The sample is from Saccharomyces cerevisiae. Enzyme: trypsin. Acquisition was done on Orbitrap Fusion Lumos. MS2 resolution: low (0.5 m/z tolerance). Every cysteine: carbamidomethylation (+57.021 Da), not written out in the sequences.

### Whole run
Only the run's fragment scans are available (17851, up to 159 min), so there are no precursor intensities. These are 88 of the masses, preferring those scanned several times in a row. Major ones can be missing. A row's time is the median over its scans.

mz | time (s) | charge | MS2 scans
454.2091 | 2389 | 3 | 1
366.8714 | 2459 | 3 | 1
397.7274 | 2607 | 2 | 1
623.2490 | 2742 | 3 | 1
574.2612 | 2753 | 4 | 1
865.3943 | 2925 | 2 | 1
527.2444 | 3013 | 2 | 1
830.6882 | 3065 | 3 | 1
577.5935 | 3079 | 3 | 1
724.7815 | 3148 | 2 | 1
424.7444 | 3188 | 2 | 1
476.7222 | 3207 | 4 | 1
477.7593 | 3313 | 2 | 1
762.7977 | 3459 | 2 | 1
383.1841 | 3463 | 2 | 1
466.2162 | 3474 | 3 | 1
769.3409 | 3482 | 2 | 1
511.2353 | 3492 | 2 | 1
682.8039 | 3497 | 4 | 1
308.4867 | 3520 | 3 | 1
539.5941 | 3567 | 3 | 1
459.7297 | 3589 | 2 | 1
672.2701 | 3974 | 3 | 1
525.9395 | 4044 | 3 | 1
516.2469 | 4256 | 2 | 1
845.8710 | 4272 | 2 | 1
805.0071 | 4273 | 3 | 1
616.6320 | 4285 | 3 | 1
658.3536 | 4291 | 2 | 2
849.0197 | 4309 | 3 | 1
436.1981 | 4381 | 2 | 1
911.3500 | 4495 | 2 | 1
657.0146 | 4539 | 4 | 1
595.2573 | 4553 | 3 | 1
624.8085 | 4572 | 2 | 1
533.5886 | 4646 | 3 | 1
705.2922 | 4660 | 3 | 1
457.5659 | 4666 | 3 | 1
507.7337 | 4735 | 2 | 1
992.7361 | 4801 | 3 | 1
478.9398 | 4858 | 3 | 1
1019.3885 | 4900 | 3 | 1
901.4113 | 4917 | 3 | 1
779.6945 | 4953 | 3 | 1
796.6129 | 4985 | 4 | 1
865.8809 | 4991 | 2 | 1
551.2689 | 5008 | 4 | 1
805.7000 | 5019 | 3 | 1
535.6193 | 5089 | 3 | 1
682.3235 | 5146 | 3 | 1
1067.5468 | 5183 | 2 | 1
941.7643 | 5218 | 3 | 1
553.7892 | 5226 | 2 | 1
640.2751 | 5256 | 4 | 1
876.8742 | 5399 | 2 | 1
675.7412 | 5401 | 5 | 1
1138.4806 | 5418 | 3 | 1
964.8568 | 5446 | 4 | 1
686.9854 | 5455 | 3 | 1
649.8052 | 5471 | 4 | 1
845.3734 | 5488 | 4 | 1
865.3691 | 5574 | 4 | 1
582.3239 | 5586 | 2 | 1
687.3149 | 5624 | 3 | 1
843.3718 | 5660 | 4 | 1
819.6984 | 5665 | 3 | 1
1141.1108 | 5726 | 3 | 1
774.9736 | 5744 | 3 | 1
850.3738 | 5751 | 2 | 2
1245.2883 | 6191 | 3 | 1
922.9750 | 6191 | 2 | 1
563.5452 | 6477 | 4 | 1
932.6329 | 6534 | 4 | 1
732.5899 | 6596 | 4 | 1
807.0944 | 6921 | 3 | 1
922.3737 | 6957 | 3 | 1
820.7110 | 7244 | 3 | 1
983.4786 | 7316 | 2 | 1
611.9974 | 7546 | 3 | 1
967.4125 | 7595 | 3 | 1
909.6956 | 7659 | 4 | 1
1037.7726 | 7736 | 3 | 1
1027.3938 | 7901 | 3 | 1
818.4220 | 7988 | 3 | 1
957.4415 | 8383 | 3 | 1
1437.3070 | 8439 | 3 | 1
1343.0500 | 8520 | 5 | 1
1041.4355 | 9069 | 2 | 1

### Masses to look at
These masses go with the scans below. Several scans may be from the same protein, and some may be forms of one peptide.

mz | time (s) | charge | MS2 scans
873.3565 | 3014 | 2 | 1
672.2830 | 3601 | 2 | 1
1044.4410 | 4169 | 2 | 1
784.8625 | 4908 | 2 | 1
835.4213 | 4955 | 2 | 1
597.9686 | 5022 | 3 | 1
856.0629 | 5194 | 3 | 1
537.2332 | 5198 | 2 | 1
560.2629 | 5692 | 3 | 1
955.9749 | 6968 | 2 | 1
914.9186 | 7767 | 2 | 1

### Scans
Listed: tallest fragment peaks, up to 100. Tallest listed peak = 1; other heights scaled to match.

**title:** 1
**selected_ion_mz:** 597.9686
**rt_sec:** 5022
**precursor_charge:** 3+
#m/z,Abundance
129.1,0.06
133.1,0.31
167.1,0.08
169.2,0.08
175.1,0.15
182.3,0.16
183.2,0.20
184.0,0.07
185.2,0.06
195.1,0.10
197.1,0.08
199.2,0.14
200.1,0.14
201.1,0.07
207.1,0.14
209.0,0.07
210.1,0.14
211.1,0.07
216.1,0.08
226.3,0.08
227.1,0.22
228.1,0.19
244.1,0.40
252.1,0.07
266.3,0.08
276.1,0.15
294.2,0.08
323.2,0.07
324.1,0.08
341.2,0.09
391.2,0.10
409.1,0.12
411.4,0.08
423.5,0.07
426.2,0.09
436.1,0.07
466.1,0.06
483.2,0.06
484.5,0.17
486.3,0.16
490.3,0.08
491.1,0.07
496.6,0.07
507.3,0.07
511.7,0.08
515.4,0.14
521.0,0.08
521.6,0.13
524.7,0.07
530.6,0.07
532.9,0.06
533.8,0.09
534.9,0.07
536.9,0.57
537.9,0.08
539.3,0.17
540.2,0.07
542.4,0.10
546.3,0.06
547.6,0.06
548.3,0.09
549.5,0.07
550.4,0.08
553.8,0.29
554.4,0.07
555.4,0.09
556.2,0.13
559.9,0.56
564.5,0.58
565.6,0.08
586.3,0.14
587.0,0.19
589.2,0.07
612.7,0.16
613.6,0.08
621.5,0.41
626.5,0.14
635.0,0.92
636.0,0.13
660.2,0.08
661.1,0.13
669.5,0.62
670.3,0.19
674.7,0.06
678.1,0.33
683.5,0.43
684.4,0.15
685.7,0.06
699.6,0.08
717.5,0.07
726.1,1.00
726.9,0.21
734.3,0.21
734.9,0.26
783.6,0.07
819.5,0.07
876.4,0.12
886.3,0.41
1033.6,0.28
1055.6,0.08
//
Annotated peaks: 175.1 y1 +R, 486.3 y8(2+), 536.9 y9(2+) +T, 586.3 y10(2+) +V, 635.0 y11(2+) +P, 559.9 y14(3+) +QLS[+79.9663], 244.1 b2 +DQ, 669.5 y12-H3PO4(2+), 726.1 y13-H3PO4(2+), 227.1 b2-NH3, 426.2 b4-H3PO4, 216.1 a2, 626.5 b11(2+) or y11-NH3(2+)
Sequence: DQLS[+79.9663]PVTTTNNLPRR (99%)
Source protein: Phospholipid-transporting ATPase DNF2 (DNF2, Q12675)

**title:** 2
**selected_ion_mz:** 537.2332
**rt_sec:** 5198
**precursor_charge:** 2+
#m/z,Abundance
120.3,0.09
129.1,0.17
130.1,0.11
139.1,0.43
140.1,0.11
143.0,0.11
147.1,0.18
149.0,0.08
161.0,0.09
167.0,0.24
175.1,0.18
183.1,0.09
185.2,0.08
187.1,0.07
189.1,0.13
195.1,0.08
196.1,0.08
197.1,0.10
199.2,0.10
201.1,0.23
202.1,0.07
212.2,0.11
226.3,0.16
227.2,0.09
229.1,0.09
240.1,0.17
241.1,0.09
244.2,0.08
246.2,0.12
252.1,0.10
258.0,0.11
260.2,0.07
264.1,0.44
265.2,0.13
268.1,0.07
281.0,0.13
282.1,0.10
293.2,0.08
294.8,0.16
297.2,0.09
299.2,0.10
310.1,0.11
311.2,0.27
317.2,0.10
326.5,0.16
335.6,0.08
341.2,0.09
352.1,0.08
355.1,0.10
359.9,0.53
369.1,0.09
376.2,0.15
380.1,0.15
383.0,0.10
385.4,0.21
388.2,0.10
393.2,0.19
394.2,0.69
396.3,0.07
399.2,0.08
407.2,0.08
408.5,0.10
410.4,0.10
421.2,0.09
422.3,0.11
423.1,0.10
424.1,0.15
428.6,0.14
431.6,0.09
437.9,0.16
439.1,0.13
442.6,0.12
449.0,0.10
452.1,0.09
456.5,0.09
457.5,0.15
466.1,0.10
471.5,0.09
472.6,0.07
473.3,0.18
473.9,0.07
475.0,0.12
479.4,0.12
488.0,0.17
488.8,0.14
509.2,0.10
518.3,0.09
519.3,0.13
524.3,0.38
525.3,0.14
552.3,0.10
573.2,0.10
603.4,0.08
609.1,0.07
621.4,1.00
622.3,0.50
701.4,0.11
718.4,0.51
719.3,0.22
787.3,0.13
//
Annotated peaks: 175.1 y1 +R, 246.2 y2 +A, 393.2 y3 +F, 524.3 y4 +M, 621.4 y5 +P, 718.4 y6 +P, 359.9 y6(2+), 189.1 b2 +TS, 376.2 y3-NH3, 603.4 y5-H2O, 701.4 y6-NH3, 394.2 y7-H3PO4(2+), 355.1 b4-H3PO4, 161.0 a2, 525.3 y4 M+1, 622.3 y5 M+1, 719.3 y6 M+1
Sequence: TSS[+79.9663]PPMFAR (98%)
Source protein: Kelch repeat-containing protein 1 (KEL1, P38853)

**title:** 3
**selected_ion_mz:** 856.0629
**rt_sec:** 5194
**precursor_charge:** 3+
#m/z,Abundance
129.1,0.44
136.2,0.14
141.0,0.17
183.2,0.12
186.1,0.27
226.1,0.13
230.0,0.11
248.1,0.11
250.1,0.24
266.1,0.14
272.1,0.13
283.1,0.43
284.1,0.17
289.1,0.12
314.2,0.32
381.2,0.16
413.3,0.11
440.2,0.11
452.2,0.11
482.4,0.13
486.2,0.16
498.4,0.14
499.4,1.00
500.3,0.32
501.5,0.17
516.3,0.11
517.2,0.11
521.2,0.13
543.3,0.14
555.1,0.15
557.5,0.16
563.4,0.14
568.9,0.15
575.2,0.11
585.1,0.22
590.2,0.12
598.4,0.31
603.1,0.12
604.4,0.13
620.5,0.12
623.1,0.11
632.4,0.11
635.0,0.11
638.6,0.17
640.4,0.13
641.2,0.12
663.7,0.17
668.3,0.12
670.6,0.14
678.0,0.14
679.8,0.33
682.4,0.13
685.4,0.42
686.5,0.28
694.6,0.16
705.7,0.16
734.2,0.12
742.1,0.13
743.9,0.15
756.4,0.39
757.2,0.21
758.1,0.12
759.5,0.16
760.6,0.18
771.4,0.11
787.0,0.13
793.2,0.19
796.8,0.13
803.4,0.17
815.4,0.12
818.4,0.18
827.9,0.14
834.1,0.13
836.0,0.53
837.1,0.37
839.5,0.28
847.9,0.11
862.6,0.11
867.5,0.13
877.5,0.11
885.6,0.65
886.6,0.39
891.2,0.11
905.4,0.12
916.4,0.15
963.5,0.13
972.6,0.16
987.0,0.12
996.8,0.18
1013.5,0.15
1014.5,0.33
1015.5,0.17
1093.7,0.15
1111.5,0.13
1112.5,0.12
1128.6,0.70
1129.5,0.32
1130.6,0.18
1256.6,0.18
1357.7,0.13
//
Annotated peaks: 289.1 y2 +NR, 499.4 y4 +PI, 250.1 y4(2+), 598.4 y5 +V, 685.4 y6 +S, 756.4 y7 +A, 1014.5 y9 +EE, 1128.6 y10 +N, 1256.6 y11 +K, 1357.7 y12 +T, 679.8 y12(2+), 836.0 y15(2+) +PTD, 1093.7 y20(2+), 381.2 b3 +NVS[+79.9663], 272.1 y2-NH3, 867.5 y8-H2O, 283.1 b3-H3PO4, 186.1 a2, 885.6 y16(2+) or y8, 1111.5 b11-H3PO4 or y10-NH3, 500.3 y4 M+1, 1015.5 y9 M+1, 1129.5 y10 M+1
Sequence: NVS[+79.9663]PM[+15.9949]GDVPTDTKNEEASVPINR (98%)
Source protein: Kelch repeat-containing protein 1 (KEL1, P38853)

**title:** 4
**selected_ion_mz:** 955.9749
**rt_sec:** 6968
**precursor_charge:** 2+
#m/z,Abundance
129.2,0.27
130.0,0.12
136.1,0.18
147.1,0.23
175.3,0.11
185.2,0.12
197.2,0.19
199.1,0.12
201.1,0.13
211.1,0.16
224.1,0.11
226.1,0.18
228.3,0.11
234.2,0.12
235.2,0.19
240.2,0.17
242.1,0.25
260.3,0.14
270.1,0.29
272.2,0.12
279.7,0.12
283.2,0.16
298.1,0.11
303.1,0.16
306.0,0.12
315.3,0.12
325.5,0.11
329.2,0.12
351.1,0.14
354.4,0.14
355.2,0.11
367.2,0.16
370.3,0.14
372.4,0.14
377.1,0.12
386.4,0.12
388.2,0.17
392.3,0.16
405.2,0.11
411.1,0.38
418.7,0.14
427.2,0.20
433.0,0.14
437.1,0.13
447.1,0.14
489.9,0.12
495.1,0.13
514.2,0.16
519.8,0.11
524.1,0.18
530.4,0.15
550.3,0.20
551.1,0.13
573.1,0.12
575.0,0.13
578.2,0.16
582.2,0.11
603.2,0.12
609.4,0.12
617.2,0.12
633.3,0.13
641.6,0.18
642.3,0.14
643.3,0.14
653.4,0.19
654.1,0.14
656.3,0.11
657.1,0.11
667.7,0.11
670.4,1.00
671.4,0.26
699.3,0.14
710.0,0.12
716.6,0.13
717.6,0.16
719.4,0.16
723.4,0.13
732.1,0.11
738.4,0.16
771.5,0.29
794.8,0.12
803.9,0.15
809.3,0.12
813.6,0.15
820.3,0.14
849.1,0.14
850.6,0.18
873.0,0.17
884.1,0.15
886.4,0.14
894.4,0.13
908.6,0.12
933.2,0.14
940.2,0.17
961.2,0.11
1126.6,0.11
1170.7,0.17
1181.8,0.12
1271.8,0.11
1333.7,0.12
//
Annotated peaks: 147.1 y1 +K, 260.3 y2 +I, 388.2 y3 +Q, 670.4 y6 +PAN, 771.5 y7 +T, 1170.7 y11, 1333.7 y12 +Y, 211.1 b2 +IP, 298.1 b3 +S, 578.2 b5 +S[+79.9663]I, 129.2 y1-H2O, 370.3 y3-H2O, 653.4 y6-NH3, 367.2 b4-H3PO4, 447.1 b4-H2O, 643.3 b6-H3PO4, 723.4 b6-H2O, 270.1 a3, 550.3 a5, 136.1 immonium Y, 671.4 y6 M+1
Sequence: IPSS[+79.9663]IYGDNLTPANQIK (75%); or IPS[+79.9663]SIYGDNLTPANQIK (20%)
The peaks do not settle the modification site.
Source protein: Kelch repeat-containing protein 1 (KEL1, P38853)

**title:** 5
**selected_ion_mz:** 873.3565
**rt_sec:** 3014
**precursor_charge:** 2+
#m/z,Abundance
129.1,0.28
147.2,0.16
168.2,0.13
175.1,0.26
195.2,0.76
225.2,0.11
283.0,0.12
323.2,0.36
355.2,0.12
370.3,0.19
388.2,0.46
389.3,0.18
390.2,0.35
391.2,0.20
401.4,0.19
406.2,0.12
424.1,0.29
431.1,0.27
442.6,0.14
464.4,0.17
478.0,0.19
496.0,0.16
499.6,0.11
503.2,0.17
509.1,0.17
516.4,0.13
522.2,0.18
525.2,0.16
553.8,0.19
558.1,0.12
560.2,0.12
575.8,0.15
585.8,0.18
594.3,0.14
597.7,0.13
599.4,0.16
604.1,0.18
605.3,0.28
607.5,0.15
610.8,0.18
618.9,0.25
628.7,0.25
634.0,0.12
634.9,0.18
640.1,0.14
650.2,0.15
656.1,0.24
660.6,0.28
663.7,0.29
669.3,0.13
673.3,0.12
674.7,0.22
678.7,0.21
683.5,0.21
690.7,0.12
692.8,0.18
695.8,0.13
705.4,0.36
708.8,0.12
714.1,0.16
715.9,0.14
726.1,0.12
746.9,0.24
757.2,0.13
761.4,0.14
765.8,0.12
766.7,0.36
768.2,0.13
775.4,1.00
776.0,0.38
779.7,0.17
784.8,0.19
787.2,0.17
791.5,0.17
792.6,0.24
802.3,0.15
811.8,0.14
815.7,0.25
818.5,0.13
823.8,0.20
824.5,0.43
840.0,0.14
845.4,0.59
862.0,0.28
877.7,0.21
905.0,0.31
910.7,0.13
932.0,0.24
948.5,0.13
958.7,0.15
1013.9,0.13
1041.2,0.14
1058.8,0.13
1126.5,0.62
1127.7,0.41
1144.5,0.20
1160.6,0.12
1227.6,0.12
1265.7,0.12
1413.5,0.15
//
Annotated peaks: 175.1 y1 +R, 390.2 y3 +QS, 705.4 y6 +ISD, 195.2 b2 +HG, 323.2 b3 +K, 768.2 b6 +T[+79.9663]PS[+79.9663], 775.4 y7-NH3, 1144.5 y11-H3PO4, 406.2 b4-H3PO4, 503.2 b5-H3PO4, 824.5 p-H3PO4(2+)
Sequence: HGKT[+79.9663]PS[+79.9663]DASISDQSR (65%); or HGKT[+79.9663]PSDAS[+79.9663]ISDQSR (10%); or HGKT[+79.9663]PSDASIS[+79.9663]DQSR (10%)
The peaks do not settle the modification site.
Source protein: Kelch repeat-containing protein 1 (KEL1, P38853)

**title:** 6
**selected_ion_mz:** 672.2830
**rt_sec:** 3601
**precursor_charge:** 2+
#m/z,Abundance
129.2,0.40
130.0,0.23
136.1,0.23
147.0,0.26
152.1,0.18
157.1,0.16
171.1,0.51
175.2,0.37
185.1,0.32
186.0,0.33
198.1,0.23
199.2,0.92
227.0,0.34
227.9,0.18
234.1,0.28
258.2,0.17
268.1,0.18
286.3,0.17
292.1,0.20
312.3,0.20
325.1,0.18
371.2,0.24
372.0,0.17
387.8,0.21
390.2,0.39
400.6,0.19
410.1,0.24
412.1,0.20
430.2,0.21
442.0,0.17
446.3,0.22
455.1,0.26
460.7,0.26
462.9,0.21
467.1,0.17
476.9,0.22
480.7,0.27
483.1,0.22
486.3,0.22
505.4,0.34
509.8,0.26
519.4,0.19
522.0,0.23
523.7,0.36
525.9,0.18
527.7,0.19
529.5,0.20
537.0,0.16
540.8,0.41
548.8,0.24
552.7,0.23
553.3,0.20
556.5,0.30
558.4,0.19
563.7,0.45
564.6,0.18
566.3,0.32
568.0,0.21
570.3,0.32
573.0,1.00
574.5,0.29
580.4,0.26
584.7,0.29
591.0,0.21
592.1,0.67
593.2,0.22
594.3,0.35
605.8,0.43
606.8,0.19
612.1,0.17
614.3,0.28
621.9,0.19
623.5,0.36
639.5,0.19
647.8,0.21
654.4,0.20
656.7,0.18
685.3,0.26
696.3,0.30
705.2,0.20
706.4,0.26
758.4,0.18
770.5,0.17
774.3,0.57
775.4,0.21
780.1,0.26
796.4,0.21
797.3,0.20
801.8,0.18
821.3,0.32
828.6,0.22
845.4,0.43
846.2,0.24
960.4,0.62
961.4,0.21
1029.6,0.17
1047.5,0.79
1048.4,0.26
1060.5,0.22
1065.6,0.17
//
Annotated peaks: 175.2 y1 +R, 390.2 y3 +QS, 505.4 y4 +D, 592.1 y5 +S, 705.2 y6 +I, 621.9 y11(2+), 199.2 b2 +TP, 286.3 b3 +S, 157.1 y1-H2O, 774.3 y7-H3PO4, 845.4 y8-H3PO4, 960.4 y9-H3PO4, 1047.5 y10-H3PO4, 268.1 b3-H2O, 654.4 b7-H3PO4, 171.1 a2, 258.2 a3, 623.5 p-H3PO4(2+), 593.2 y5 M+1, 775.4 y7-H3PO4 M+1, 846.2 y8-H3PO4 M+1, 961.4 y9-H3PO4 M+1, 1048.4 y10-H3PO4 M+1
Sequence: TPSDAS[+79.9663]ISDQSR (95%)
Source protein: Kelch repeat-containing protein 1 (KEL1, P38853)

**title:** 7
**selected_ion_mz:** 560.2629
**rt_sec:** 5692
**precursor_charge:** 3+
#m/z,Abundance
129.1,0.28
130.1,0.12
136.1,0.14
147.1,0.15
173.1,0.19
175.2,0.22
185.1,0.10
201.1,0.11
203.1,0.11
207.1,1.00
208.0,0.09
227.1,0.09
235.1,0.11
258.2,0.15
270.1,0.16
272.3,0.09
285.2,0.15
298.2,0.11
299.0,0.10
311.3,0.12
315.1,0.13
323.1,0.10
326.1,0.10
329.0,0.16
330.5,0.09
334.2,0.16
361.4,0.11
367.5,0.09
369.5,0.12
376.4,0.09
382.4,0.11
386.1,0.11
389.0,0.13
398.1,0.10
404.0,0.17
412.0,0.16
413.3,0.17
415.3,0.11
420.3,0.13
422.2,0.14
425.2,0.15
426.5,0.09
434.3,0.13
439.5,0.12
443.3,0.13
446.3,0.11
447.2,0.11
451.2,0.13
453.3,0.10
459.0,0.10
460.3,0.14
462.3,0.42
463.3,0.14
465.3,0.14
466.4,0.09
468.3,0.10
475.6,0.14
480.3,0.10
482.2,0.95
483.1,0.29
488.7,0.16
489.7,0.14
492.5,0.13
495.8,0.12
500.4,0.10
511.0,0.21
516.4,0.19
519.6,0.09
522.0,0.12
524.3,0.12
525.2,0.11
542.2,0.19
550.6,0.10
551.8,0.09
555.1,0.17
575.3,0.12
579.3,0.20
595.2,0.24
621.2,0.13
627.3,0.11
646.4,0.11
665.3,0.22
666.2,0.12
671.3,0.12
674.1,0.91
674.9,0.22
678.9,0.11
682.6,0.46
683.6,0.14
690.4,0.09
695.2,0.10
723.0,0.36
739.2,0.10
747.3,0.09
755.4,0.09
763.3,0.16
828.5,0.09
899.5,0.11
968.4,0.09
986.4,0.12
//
Annotated peaks: 175.2 y1 +R, 425.2 y3 +SY, 482.2 y4 +G, 595.2 y5 +I, 682.6 y6 +S, 723.0 y13(2+), 235.1 b2 +SF, 674.1 y13-H3PO4(2+), 207.1 a2, 671.3 b13(2+) or b7-H3PO4, 136.1 immonium Y, 483.1 y4 M+1, 683.6 y6 M+1
Sequence: SFGPRGS[+79.9663]LDSIGSYR (75%); or something unlisted (25%)
Source protein: Phospholipid-transporting ATPase DNF2 (DNF2, Q12675), if the peptide is right

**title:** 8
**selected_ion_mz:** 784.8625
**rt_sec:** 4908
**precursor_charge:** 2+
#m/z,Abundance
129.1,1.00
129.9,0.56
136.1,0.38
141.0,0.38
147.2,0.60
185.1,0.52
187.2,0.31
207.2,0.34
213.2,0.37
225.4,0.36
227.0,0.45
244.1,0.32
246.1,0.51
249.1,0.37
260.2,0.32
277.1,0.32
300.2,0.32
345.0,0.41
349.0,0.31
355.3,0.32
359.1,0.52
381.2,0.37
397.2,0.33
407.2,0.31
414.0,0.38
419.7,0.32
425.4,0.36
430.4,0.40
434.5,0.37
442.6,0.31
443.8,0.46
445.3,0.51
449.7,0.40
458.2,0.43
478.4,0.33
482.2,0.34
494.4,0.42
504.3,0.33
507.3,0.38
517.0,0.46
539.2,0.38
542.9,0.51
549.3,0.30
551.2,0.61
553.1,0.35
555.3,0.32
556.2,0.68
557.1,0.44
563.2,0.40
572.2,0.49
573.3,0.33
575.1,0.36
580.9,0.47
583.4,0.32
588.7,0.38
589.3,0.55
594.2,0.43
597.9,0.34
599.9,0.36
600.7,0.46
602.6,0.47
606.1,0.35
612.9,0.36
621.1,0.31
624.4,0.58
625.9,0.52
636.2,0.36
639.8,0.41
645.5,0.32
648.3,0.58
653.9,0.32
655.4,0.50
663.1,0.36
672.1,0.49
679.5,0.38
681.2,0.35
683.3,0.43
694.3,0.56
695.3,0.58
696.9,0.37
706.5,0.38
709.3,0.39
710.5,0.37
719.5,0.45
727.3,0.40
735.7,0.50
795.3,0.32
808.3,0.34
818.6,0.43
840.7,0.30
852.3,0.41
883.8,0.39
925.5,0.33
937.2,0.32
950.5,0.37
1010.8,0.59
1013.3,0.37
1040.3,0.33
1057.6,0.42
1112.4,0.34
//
Annotated peaks: 147.2 y1 +K, 246.1 y2 +V, 359.1 y3 +L, 458.2 y4 +V, 277.1 b2 +M[+15.9949]E, 414.0 b3 +H, 580.9 b4 +S[+79.9663], 1013.3 b9-H3PO4, 1112.4 b10-H3PO4, 249.1 a2, 735.7 p-H3PO4(2+)
Sequence: M[+15.9949]EHS[+79.9663]SLSQDVLVK (45%); or M[+15.9949]EHSSLS[+79.9663]QDVLVK (35%); or M[+15.9949]EHSS[+79.9663]LSQDVLVK (15%)
The peaks do not settle the modification site.
Source protein: Kelch repeat-containing protein 1 (KEL1, P38853)

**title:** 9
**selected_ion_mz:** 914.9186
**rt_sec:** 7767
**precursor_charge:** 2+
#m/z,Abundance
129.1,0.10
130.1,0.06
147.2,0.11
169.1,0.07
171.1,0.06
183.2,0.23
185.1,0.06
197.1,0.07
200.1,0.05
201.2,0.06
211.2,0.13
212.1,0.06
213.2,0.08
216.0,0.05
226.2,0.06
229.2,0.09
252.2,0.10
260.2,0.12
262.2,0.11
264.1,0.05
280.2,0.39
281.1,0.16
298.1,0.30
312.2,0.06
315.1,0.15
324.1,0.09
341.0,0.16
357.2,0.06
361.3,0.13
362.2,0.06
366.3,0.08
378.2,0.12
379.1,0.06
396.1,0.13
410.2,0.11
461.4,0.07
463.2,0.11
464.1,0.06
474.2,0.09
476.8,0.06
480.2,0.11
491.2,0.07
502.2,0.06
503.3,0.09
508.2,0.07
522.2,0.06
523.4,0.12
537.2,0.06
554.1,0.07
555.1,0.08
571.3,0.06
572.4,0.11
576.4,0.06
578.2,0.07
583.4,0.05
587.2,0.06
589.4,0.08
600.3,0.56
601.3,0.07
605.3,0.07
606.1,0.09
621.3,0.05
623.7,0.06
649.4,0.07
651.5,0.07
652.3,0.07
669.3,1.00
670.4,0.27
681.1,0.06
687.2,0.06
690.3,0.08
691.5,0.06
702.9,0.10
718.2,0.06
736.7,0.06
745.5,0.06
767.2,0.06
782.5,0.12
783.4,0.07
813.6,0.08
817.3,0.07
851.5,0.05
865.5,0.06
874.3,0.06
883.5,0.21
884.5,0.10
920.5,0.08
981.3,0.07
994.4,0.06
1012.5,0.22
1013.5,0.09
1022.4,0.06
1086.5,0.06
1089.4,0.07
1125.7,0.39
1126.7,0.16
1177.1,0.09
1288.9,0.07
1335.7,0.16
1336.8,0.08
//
Annotated peaks: 147.2 y1 +K, 260.2 y2 +I, 503.3 y4 +NE, 229.2 b2 +NN, 396.1 b3 +S[+79.9663], 606.1 b5 +PI, 129.1 y1-H2O, 572.4 y5-H3PO4, 782.5 y7-H3PO4, 883.5 y8-H3PO4, 1012.5 y9-H3PO4, 1125.7 y10-H3PO4, 1335.7 y12-H3PO4, 211.2 b2-H2O, 298.1 b3-H3PO4, 378.2 b3-H2O, 508.2 b5-H3PO4, 589.4 b5-NH3, 621.3 b6-H3PO4, 851.5 b8-H3PO4, 201.2 a2, 578.2 a5, 669.3 y6-H3PO4 or y11(2+), 783.4 y7-H3PO4 M+1, 884.5 y8-H3PO4 M+1, 1013.5 y9-H3PO4 M+1, 1126.7 y10-H3PO4 M+1
Sequence: NNS[+79.9663]PILETLPS[+79.9663]NEIK (95%)
Source protein: Kelch repeat-containing protein 1 (KEL1, P38853)

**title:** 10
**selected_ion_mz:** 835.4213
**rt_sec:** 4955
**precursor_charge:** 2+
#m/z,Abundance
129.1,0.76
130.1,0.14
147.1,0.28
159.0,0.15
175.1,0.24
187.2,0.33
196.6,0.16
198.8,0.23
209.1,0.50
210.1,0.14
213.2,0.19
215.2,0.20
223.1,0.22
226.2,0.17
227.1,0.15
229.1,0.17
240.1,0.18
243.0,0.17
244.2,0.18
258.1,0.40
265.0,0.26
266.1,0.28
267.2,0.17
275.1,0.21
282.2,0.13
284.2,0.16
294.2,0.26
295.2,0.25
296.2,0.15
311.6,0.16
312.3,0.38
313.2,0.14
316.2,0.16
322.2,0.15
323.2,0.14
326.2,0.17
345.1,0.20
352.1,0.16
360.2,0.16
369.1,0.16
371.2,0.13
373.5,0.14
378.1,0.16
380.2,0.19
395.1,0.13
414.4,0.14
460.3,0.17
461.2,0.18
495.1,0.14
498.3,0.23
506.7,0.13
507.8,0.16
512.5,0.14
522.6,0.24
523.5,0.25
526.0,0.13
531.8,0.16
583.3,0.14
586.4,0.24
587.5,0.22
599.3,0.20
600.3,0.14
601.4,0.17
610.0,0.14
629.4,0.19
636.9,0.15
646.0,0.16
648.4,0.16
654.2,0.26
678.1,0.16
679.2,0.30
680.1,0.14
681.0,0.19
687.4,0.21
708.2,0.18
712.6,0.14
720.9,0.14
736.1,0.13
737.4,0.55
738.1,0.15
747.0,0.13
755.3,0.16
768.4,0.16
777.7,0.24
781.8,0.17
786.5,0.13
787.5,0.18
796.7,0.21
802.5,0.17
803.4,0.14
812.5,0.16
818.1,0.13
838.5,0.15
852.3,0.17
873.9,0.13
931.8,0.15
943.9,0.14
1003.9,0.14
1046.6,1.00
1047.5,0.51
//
Annotated peaks: 147.1 y1 +K, 275.1 y2 +Q, 586.4 y5 +PTI, 687.4 y6 +T, 802.5 y7 +D, 1046.6 y9 +PF, 215.2 b2 +IT, 129.1 y1-H2O, 284.2 b3-H3PO4, 187.2 a2, 1047.5 y9 M+1
Sequence: ITS[+79.9663]NKPFDTPTIQK (85%); or IT[+79.9663]SNKPFDTPTIQK (10%)
The peaks do not settle the modification site.
Source protein: Kelch repeat-containing protein 1 (KEL1, P38853)

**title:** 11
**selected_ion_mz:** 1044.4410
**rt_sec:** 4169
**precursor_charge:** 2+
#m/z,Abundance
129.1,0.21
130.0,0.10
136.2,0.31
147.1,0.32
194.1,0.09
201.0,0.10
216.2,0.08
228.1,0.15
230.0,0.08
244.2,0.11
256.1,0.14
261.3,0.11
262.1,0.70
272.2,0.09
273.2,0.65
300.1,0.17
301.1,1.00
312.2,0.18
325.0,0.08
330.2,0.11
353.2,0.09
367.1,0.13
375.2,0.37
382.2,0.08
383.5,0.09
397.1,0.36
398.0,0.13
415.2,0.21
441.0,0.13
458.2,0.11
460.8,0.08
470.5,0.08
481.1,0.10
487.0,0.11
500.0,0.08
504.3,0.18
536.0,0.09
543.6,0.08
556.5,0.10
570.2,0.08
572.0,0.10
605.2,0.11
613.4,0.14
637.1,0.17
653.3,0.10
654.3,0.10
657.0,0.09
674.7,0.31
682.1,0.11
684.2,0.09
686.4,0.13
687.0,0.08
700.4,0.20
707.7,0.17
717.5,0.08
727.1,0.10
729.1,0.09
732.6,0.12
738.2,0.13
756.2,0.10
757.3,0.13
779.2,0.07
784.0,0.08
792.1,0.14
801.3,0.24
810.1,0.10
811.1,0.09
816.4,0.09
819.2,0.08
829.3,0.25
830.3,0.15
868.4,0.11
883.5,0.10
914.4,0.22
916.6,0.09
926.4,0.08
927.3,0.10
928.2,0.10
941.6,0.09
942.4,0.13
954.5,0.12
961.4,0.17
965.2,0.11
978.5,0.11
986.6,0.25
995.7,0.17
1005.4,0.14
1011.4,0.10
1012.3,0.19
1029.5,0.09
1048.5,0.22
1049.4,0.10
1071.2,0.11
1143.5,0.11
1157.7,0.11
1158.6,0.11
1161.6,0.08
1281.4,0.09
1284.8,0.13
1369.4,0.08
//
Annotated peaks: 147.1 y1 +K, 262.1 y2 +D, 375.2 y3 +I, 504.3 y4 +E, 605.2 y5 +T, 961.4 y8 +QNN, 1048.5 y9 +S, 1161.6 y10 +L, 301.1 b2 +HY, 415.2 b3 +N, 927.3 b7, 1369.4 b11, 397.1 b3-H2O, 829.3 b7-H3PO4, 942.4 b8-H3PO4, 784.0 b13-H2O(2+), 273.2 a2, 995.7 p-H3PO4(2+), 136.2 immonium Y, 398.0 b3-H2O M+1, 830.3 b7-H3PO4 M+1, 1049.4 y9 M+1
Sequence: HYNESS[+79.9663]ELSQNNTEIDK (55%); or HYNES[+79.9663]SELSQNNTEIDK (40%)
The peaks do not settle the modification site.
Source protein: Kelch repeat-containing protein 1 (KEL1, P38853)

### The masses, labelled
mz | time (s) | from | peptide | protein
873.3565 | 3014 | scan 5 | HGKT[+79.9663]PS[+79.9663]DASISDQSR (site uncertain) | KEL1
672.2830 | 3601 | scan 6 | TPSDAS[+79.9663]ISDQSR | KEL1
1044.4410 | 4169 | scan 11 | HYNESS[+79.9663]ELSQNNTEIDK (site uncertain) | KEL1
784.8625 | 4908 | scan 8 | M[+15.9949]EHS[+79.9663]SLSQDVLVK (site uncertain) | KEL1
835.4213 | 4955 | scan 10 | ITS[+79.9663]NKPFDTPTIQK (site uncertain) | KEL1
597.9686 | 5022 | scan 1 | DQLS[+79.9663]PVTTTNNLPRR | DNF2
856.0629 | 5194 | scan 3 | NVS[+79.9663]PM[+15.9949]GDVPTDTKNEEASVPINR | KEL1
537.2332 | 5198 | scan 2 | TSS[+79.9663]PPMFAR | KEL1
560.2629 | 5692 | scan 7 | SFGPRGS[+79.9663]LDSIGSYR (uncertain) | DNF2, if the peptide is right
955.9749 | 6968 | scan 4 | IPSS[+79.9663]IYGDNLTPANQIK (site uncertain) | KEL1
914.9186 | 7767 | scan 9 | NNS[+79.9663]PILETLPS[+79.9663]NEIK | KEL1

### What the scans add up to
- Scans 2, 3, 4, 5, 6, 8, 9, 10 and 11: 9 peptides of Kelch repeat-containing protein 1 (KEL1, P38853). These scans cover residues 15-29, 65-73, 564-577, 594-625, 699-715, 746-768 and 1016-1028 of its 1164 residues.